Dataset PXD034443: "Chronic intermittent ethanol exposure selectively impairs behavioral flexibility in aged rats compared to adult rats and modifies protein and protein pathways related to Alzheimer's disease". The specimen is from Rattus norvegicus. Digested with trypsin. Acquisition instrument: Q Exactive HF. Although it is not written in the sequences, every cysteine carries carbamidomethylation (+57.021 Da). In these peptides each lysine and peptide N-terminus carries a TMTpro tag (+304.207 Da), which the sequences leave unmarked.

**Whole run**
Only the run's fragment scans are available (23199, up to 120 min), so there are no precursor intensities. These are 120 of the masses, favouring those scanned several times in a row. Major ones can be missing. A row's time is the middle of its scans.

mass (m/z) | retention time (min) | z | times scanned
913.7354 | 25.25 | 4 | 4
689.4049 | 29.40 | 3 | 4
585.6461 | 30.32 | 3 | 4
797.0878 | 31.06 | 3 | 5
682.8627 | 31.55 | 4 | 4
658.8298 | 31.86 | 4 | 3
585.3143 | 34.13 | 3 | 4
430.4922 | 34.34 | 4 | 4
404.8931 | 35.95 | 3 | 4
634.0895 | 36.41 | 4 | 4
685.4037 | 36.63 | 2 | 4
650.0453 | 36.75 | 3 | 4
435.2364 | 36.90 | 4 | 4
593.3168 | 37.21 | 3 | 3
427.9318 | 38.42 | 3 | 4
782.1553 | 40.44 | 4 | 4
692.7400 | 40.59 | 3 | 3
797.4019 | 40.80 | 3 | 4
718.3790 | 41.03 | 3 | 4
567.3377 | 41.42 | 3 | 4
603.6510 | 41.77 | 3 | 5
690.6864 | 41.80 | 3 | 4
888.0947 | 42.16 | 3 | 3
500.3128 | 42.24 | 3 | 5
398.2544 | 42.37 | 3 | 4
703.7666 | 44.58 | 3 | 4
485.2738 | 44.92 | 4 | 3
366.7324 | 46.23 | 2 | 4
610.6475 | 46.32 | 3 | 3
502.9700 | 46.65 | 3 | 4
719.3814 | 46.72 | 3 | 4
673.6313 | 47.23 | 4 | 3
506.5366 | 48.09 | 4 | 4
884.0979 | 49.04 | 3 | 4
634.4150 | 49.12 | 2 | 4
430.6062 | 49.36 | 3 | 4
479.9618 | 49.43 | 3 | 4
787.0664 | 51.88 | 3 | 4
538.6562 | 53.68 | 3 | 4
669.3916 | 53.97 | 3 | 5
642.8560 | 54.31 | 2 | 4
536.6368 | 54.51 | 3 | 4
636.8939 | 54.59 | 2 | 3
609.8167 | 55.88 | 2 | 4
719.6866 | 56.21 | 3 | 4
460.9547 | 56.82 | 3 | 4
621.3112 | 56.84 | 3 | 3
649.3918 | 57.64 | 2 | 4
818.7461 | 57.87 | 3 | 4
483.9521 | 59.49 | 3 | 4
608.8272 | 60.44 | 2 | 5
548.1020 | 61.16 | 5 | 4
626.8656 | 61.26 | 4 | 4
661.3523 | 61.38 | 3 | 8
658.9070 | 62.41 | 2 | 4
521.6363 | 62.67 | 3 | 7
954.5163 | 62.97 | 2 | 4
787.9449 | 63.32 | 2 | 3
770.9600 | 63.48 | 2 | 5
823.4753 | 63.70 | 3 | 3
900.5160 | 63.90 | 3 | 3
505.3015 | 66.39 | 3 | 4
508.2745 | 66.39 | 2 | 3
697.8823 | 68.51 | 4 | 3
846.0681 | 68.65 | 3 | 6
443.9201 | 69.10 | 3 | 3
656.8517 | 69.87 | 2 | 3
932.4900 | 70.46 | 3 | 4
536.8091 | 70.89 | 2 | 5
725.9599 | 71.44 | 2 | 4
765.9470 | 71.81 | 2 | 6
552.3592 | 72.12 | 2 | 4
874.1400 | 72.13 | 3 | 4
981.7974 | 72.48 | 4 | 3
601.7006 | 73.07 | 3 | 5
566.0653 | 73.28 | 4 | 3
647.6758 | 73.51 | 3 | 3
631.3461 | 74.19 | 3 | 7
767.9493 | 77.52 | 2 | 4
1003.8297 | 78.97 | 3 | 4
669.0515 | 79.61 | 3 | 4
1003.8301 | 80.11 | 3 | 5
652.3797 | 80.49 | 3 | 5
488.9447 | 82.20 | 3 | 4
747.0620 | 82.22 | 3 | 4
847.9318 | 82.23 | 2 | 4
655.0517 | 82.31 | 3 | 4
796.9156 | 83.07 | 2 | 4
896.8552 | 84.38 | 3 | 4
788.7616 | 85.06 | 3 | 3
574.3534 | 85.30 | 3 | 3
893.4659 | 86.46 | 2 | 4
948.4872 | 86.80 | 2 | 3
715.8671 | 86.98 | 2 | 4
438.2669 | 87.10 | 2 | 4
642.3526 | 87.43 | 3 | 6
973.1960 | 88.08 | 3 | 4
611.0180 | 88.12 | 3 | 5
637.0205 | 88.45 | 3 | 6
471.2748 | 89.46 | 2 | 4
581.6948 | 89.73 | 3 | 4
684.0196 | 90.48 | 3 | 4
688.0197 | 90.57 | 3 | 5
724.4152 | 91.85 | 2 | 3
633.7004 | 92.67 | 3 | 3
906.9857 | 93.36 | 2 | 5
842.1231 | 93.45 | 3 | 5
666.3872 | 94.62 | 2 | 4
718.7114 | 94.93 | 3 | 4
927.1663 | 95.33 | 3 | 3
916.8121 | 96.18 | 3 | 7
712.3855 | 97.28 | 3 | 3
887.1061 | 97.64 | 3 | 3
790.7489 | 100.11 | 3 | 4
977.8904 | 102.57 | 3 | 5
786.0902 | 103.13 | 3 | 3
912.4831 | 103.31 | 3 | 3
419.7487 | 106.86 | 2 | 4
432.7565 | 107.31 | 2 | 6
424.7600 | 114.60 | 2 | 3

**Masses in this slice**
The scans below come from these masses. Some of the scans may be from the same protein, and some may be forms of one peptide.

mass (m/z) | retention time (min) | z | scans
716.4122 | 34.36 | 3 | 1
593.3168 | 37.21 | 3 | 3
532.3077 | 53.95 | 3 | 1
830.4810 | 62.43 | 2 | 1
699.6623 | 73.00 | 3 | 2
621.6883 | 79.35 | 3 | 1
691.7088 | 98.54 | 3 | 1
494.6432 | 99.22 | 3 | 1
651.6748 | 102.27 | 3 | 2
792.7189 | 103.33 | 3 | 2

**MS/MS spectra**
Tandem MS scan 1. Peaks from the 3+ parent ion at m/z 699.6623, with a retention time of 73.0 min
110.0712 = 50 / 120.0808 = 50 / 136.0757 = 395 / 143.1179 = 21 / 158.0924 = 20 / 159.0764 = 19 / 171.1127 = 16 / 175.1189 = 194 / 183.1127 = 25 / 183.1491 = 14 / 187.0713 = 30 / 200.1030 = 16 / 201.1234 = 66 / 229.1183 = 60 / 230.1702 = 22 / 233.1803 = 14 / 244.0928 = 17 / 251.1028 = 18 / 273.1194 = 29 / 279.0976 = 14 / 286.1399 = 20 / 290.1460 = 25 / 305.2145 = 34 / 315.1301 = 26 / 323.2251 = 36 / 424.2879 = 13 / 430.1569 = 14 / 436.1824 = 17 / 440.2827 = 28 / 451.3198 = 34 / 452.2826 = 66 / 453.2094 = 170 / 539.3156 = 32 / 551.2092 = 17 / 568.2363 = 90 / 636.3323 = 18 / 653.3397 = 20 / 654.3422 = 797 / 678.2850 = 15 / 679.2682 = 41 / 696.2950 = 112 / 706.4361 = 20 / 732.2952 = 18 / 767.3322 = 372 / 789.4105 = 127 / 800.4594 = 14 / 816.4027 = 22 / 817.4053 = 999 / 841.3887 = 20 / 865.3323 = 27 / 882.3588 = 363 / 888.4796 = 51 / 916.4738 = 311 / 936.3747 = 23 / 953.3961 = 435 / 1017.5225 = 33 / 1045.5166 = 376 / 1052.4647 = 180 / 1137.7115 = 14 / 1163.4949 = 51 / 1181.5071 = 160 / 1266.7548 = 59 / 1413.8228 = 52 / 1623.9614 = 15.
Peaks accounted for:
  175.1189 y1
  290.1460 y2
  453.2094 y3
  568.2363 y4
  696.2950 y5
  767.3322 y6
  882.3588 y7
  953.3961 y8
  1052.4647 y9
  1181.5071 y10
  452.2826 b1
  539.3156 b2
  654.3422 b3
  817.4053 b4
  916.4738 b5
  1045.5166 b6
  158.0924 y1-NH3
  273.1194 y2-NH3
  436.1824 y3-NH3
  551.2092 y4-NH3
  678.2850 y5-H2O
  679.2682 y5-NH3
  865.3323 y7-NH3
  936.3747 y8-NH3
  1163.4949 y10-H2O
  636.3323 b3-H2O
  424.2879 a1
  789.4105 a4
  888.4796 a5
  1017.5225 a6
  143.1179 internal VA-CO
  159.0764 internal AD-CO
  171.1127 internal VA
  187.0713 internal AD
  200.1030 internal AQ
  201.1234 internal VE-CO
  229.1183 internal VE
  244.0928 internal QD
  251.1028 internal DY-CO
  279.0976 internal DY
  286.1399 internal VAD
  315.1301 internal DAQ
  430.1569 internal DAQD
  120.0808 immonium F
  136.0757 immonium Y
  305.2145 cleaved tag
Putative IDs:
- FSDYVEVADAQDYDR (0.99)

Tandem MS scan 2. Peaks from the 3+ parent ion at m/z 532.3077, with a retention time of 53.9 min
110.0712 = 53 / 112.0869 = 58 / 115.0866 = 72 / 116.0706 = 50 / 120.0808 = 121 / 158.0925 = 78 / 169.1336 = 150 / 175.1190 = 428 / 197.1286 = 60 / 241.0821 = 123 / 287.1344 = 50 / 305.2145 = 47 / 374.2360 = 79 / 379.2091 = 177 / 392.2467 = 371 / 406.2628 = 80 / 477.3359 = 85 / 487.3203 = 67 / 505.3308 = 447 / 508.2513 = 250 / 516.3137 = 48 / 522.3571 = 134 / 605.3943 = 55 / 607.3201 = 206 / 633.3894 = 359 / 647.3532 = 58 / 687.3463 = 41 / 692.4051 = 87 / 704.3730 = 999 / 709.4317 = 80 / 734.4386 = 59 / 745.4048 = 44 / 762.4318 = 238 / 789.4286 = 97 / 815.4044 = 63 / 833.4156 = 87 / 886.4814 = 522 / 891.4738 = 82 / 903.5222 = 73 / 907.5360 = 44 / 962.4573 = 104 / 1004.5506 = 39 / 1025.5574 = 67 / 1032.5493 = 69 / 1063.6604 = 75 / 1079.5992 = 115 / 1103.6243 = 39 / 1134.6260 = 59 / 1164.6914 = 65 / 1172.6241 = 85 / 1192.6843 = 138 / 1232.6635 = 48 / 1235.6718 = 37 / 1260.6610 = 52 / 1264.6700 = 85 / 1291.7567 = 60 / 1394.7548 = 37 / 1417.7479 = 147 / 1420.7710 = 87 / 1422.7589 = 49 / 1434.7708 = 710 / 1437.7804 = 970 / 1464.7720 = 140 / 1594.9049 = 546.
Peaks accounted for:
  175.1190 y1
  516.3137 y4
  647.3532 y5
  789.4286 y7
  886.4814 y8
  406.2628 b1
  709.4317 b3
  1079.5992 b7
  1192.6843 b8
  1291.7567 b9
  158.0925 y1-NH3
  287.1344 y2-NH3
  1025.5574 y9-NH3
  1172.6241 y10-NH3
  692.4051 b3-NH3
  1164.6914 a8
  1594.9049 precursor
  112.0869 immonium R-NH3
  120.0808 immonium F
  305.2145 cleaved tag
Putative IDs:
- TFRPAAMLVER (0.99)

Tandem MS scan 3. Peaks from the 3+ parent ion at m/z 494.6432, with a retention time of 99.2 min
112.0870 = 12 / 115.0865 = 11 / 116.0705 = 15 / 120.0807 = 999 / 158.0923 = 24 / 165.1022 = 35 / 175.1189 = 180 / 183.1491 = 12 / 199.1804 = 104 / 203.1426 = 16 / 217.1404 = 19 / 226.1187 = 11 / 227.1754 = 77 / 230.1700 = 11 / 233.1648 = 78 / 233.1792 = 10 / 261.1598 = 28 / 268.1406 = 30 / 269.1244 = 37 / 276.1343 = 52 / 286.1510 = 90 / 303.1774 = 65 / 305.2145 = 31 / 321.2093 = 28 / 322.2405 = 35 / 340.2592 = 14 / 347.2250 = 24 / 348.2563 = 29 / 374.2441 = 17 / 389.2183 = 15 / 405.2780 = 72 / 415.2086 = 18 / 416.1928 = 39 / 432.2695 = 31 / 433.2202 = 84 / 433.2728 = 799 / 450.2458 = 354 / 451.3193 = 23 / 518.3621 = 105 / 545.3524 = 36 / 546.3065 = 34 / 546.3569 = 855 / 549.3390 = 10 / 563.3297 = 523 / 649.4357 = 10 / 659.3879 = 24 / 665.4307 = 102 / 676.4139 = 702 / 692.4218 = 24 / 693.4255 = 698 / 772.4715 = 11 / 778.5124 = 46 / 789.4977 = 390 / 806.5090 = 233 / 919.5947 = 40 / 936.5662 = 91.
Peaks accounted for:
  175.1189 y1
  303.1774 y2
  450.2458 y3
  563.3297 y4
  676.4139 y5
  789.4977 y6
  936.5662 y7
  433.2728 b1
  546.3569 b2
  693.4255 b3
  806.5090 b4
  919.5947 b5
  158.0923 y1-NH3
  286.1510 y2-NH3
  433.2202 y3-NH3
  546.3065 y4-NH3
  659.3879 y5-NH3
  772.4715 y6-NH3
  405.2780 a1
  518.3621 a2
  665.4307 a3
  778.5124 a4
  199.1804 internal IL-CO
  227.1754 internal IL
  233.1648 internal IF-CO
  261.1598 internal IF
  276.1343 internal FQ
  340.2592 internal ILL
  374.2441 internal IFI
  389.2183 internal LFQ
  112.0870 immonium R-NH3
  120.0807 immonium F
  305.2145 cleaved tag
Putative IDs:
- QIFILLFQR (0.99)

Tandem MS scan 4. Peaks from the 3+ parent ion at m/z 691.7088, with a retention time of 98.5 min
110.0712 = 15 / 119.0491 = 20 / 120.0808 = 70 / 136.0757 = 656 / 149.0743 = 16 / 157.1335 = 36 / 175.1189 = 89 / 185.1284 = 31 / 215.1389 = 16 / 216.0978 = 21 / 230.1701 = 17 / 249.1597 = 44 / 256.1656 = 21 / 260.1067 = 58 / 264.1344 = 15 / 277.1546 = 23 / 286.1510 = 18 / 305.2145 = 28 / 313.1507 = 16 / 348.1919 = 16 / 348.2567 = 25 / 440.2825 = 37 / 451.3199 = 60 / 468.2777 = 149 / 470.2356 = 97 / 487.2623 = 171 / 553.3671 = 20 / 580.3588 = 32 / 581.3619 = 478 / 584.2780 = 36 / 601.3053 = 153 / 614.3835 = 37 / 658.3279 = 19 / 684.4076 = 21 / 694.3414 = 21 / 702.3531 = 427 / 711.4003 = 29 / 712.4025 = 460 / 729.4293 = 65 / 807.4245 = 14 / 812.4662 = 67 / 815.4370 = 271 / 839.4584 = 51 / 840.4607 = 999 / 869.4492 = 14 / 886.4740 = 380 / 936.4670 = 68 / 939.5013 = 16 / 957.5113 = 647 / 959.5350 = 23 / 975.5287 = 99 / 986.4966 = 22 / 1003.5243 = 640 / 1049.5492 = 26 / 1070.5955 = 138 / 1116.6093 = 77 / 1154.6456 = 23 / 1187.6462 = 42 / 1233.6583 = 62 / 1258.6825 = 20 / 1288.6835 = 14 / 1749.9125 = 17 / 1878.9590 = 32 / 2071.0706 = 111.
Peaks accounted for:
  175.1189 y1
  487.2623 y4
  601.3053 y5
  702.3531 y6
  815.4370 y7
  886.4740 y8
  957.5113 y9
  1070.5955 y10
  1233.6583 y11
  468.2777 b1
  581.3619 b2
  712.4025 b3
  840.4607 b4
  1003.5243 b5
  1116.6093 b6
  1187.6462 b7
  1258.6825 b8
  286.1510 y2-NH3
  470.2356 y4-NH3
  584.2780 y5-NH3
  869.4492 y8-NH3
  939.5013 y9-H2O
  986.4966 b5-NH3
  440.2825 a1
  553.3671 a2
  684.4076 a3
  812.4662 a4
  975.5287 a5
  157.1335 internal IA-CO
  185.1284 internal IA
  215.1389 internal IT
  216.0978 internal TN
  249.1597 internal YI-CO
  256.1656 internal IAA
  260.1067 internal MQ
  277.1546 internal YI
  313.1507 internal TNP
  348.1919 internal YIA
  136.0757 immonium Y
  305.2145 cleaved tag
Putative IDs:
- YIMQYIAAITNPSQR (0.99)
Probable co-eluting peptide: EEMLEIVQAIYK (3+, m/z 692.06): y1 451.3199, y2 614.3835, b3 694.3414, b4 807.4245, b5 936.4670, b6 1049.5492

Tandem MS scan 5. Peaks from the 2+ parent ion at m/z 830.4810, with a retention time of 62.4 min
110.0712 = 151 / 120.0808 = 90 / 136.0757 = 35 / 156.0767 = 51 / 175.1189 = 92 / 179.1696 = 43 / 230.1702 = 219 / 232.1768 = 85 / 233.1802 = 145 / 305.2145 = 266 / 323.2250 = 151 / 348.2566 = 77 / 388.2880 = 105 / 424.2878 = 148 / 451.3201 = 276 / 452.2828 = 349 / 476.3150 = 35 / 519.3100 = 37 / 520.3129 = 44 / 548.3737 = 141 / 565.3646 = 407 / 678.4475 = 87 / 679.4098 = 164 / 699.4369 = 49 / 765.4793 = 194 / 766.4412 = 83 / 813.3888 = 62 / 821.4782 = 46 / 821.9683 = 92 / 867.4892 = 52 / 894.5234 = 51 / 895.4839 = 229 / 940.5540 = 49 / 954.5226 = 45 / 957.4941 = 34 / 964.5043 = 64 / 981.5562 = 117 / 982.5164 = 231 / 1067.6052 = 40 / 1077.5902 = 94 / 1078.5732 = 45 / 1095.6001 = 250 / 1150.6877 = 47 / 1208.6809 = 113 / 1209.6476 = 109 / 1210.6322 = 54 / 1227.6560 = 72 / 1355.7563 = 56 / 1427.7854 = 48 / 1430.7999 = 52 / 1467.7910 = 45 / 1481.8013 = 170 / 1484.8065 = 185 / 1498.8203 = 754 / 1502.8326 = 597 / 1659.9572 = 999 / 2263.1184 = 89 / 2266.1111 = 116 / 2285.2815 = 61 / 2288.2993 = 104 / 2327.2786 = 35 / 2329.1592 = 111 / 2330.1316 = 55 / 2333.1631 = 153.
Peaks accounted for:
  451.3201 y1
  678.4475 y3
  765.4793 y4
  894.5234 y5
  981.5562 y6
  1208.6809 y8
  452.2828 b1
  565.3646 b2
  679.4098 b3
  766.4412 b4
  895.4839 b5
  982.5164 b6
  1095.6001 b7
  1209.6476 b8
  964.5043 b6-H2O
  1077.5902 b7-H2O
  1078.5732 b7-NH3
  424.2878 a1
  867.4892 a5
  954.5226 a6
  1067.6052 a7
  821.4782 precursor-H2O^2+
  821.9683 precursor-NH3^2+
  1659.9572 precursor
  120.0808 immonium F
  305.2145 cleaved tag
Putative IDs:
- FLNSESINK (0.99)

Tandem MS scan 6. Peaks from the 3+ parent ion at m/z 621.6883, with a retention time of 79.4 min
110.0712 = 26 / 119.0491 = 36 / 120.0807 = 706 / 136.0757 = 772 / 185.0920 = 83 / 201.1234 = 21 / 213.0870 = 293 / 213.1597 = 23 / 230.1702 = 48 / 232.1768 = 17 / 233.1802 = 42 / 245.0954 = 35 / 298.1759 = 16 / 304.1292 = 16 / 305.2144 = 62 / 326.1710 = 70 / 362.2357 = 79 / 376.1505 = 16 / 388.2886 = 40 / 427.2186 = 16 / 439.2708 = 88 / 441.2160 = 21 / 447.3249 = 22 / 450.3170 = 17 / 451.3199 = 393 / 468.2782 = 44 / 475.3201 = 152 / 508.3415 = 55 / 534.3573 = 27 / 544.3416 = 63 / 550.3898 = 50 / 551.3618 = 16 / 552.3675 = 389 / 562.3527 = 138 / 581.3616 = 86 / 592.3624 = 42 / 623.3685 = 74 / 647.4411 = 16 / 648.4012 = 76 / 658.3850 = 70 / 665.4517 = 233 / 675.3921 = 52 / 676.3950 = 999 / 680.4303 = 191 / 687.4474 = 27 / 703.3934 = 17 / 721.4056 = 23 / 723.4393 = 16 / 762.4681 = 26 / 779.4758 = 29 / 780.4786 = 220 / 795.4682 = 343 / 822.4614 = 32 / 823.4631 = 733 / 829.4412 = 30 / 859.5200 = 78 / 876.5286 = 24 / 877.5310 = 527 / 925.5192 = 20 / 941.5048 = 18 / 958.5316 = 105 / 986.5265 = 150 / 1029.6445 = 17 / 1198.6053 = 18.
Peaks accounted for:
  451.3199 y1
  552.3675 y2
  665.4517 y3
  780.4786 y4
  877.5310 y5
  439.2708 y5^2+
  362.2357 b1
  475.3201 b2
  562.3527 b3
  676.3950 b4
  823.4631 b5
  986.5265 b6
  1198.6053 b8
  647.4411 y3-H2O
  762.4681 y4-H2O
  859.5200 y5-H2O
  544.3416 b3-H2O
  658.3850 b4-H2O
  447.3249 a2
  534.3573 a3
  648.4012 a4
  795.4682 a5
  958.5316 a6
  185.0920 internal PD-CO
  201.1234 internal LS
  213.0870 internal PD
  326.1710 internal PDL
  376.1505 internal YPD
  427.2186 internal PDLT
  120.0807 immonium F
  136.0757 immonium Y
  305.2144 cleaved tag
Putative IDs:
- GLSNFYPDLTK (0.99)

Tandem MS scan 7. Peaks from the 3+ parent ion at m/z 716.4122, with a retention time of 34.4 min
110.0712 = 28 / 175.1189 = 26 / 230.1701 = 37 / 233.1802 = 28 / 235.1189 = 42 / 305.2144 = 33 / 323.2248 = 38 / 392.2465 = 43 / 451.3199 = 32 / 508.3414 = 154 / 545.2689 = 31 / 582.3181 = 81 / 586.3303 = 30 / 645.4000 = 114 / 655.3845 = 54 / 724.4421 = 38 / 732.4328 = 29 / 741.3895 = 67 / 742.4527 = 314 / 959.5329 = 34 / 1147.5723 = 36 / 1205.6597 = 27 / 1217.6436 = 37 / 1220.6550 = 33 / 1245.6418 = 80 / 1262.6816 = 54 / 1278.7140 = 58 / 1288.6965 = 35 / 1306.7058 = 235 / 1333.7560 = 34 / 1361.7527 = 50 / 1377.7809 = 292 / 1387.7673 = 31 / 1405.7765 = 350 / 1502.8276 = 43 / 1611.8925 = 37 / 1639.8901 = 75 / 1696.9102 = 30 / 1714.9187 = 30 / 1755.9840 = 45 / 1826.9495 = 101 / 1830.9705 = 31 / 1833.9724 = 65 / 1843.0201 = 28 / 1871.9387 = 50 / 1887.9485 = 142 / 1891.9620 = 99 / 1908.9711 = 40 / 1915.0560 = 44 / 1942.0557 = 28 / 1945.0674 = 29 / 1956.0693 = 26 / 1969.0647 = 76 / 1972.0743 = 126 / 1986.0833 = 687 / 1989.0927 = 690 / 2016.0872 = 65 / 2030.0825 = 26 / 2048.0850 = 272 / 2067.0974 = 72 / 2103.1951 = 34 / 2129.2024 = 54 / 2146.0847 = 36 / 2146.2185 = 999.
Peaks accounted for:
  451.3199 y1
  508.3414 y2
  645.4000 y3
  742.4527 y4
  1755.9840 y13
  392.2465 b1
  732.4328 b4
  1205.6597 b8
  1306.7058 b9
  1405.7765 b10
  1502.8276 b11
  1639.8901 b12
  1696.9102 b13
  724.4421 y4-H2O
  959.5329 b6-NH3
  1288.6965 b9-H2O
  1387.7673 b10-H2O
  1278.7140 a9
  1377.7809 a10
  1611.8925 a12
  110.0712 immonium H
  305.2144 cleaved tag
Putative IDs:
- SPSRPFQTTVPHGK (0.99)

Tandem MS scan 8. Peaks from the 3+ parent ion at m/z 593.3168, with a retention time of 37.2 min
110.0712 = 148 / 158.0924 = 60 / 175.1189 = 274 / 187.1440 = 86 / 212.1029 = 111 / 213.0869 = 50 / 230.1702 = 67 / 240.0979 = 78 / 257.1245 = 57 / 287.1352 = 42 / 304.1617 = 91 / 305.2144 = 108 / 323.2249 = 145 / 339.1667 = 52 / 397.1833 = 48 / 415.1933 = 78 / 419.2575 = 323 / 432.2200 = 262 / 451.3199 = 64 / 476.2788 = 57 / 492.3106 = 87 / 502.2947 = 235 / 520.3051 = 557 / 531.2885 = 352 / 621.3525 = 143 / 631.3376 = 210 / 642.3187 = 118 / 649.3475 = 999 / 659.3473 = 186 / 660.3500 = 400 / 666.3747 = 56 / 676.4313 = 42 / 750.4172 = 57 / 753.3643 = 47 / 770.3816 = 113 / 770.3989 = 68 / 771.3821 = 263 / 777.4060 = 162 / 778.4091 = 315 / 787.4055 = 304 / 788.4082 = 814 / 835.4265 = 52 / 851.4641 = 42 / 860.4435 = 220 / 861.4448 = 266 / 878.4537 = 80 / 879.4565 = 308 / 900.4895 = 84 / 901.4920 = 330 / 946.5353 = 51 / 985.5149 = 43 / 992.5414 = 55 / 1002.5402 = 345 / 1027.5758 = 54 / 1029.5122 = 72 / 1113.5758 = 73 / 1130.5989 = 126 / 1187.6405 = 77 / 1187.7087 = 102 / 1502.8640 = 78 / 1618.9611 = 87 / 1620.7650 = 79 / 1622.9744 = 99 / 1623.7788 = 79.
Peaks accounted for:
  175.1189 y1
  304.1617 y2
  432.2200 y3
  531.2885 y4
  659.3473 y5
  787.4055 y6
  900.4895 y7
  419.2575 b1
  520.3051 b2
  649.3475 b3
  777.4060 b4
  878.4537 b5
  158.0924 y1-NH3
  287.1352 y2-NH3
  415.1933 y3-NH3
  642.3187 y5-NH3
  770.3816 y6-NH3
  502.2947 b2-H2O
  631.3376 b3-H2O
  860.4435 b5-H2O
  492.3106 a2
  621.3525 a3
  257.1245 internal QQ
  305.2144 cleaved tag
Putative IDs:
- NTEQTLQQVQER (0.99)

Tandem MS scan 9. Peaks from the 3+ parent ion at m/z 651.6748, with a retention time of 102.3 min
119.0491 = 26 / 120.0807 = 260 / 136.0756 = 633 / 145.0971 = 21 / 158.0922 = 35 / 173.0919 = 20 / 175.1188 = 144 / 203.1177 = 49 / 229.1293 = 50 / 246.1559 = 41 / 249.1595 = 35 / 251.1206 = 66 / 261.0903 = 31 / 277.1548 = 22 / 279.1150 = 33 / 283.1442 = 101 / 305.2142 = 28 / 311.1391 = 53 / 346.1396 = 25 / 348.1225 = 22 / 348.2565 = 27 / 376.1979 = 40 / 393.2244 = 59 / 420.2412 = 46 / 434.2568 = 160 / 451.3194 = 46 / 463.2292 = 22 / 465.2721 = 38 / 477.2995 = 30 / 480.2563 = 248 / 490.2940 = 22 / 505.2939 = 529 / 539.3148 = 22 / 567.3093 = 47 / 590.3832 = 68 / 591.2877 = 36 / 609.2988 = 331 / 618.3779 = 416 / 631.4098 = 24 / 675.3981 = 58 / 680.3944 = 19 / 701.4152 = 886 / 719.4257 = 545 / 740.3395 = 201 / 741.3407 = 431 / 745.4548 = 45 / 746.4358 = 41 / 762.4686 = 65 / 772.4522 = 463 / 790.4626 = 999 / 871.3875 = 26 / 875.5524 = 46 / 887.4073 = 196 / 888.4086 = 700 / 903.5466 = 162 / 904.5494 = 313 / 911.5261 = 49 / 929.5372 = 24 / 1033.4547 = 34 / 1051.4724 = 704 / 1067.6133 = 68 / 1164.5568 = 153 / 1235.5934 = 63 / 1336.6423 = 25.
Peaks accounted for:
  175.1188 y1
  246.1559 y2
  393.2244 y3
  480.2563 y4
  609.2988 y5
  740.3395 y6
  887.4073 y7
  434.2568 b1
  505.2939 b2
  618.3779 b3
  719.4257 b4
  790.4626 b5
  903.5466 b6
  158.0922 y1-NH3
  229.1293 y2-NH3
  376.1979 y3-NH3
  463.2292 y4-NH3
  591.2877 y5-H2O
  701.4152 b4-H2O
  772.4522 b5-H2O
  477.2995 a2
  590.3832 a3
  762.4686 a5
  875.5524 a6
  145.0971 internal TA-CO
  173.0919 internal TA
  249.1595 internal LY-CO
  251.1206 internal FM-CO
  261.0903 internal ME
  277.1548 internal LY
  279.1150 internal FM
  283.1442 internal YF-CO
  311.1391 internal YF
  348.1225 internal MES
  120.0807 immonium F
  136.0756 immonium Y
  305.2142 cleaved tag
Putative IDs:
- EAITALYFMESFAR (0.99)

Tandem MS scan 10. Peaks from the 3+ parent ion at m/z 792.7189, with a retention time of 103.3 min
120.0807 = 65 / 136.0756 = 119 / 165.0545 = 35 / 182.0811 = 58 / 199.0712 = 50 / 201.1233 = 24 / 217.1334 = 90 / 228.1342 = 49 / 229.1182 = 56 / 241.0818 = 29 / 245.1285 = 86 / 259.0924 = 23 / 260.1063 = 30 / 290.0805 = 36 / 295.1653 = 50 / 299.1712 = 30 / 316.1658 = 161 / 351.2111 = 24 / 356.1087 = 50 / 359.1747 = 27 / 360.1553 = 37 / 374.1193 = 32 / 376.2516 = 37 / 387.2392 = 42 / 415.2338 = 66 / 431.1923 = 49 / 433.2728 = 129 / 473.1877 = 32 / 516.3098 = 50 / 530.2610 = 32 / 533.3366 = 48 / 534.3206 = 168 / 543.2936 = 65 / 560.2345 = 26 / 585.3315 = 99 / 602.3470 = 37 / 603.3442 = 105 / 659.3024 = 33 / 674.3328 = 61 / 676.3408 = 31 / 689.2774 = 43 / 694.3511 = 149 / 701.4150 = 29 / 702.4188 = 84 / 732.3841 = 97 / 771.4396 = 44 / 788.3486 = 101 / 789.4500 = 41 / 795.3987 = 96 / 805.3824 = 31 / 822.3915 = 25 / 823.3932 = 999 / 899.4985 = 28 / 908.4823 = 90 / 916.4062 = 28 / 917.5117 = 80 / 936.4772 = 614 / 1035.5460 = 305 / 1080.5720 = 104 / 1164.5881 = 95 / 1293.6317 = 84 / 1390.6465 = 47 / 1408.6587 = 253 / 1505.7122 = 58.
Peaks accounted for:
  182.0811 y1
  295.1653 y2
  433.2728 b1
  534.3206 b2
  694.3511 b3
  823.3932 b4
  936.4772 b5
  1035.5460 b6
  1164.5881 b7
  1293.6317 b8
  1408.6587 b9
  1505.7122 b10
  516.3098 b2-H2O
  676.3408 b3-H2O
  805.3824 b4-H2O
  1390.6465 b9-H2O
  795.3987 a4
  908.4823 a5
  201.1233 internal VE-CO
  217.1334 internal PF-CO
  228.1342 internal VQ
  229.1182 internal VE
  241.0818 internal EE-H2O
  245.1285 internal PF
  259.0924 internal EE
  260.1063 internal QM
  290.0805 internal CE
  299.1712 internal AVQ
  316.1658 internal PFA
  356.1087 internal EED-H2O
  359.1747 internal VQM
  360.1553 internal DPF
  374.1193 internal EED
  415.2338 internal PFAV
  431.1923 internal DPFA
  473.1877 internal VEED
  543.2936 internal PFAVQ
  674.3328 internal PFAVQM
  120.0807 immonium F
  136.0756 immonium Y
Putative IDs:
- QTCEIVEEDPFAVQMIY (0.99)

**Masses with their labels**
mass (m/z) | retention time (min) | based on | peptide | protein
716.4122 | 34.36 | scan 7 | SPSRPFQTTVPHGK | Stxbp5l
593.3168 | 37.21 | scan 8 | NTEQTLQQVQER | Lamb2
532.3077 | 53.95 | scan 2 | TFRPAAMLVER | Lamb2
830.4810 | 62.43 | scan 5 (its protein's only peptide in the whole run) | FLNSESINK | Erbin (rests on one peptide)
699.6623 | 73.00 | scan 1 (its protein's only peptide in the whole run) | FSDYVEVADAQDYDR | Phactr1 (rests on one peptide)
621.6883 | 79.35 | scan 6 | GLSNFYPDLTK | Stxbp5l
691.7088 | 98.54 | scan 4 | YIMQYIAAITNPSQR | Myo1d
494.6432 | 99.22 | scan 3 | QIFILLFQR | Cse1l
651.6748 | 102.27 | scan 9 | EAITALYFMESFAR | Stxbp5l
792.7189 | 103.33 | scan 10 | QTCEIVEEDPFAVQMIY | Stxbp5l

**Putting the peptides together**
- Scans 2 and 8: 2 peptides of Laminin subunit beta-2 (Lamb2, P15800). These scans cover residues 157-167 and 1637-1648 of its 1801 residues.
- Scans 6, 7, 9 and 10: 4 peptides of Syntaxin binding protein 5L (Stxbp5l, D3ZU84). These scans cover residues 280-293, 504-520, 709-719 and 829-842 of its 1185 residues.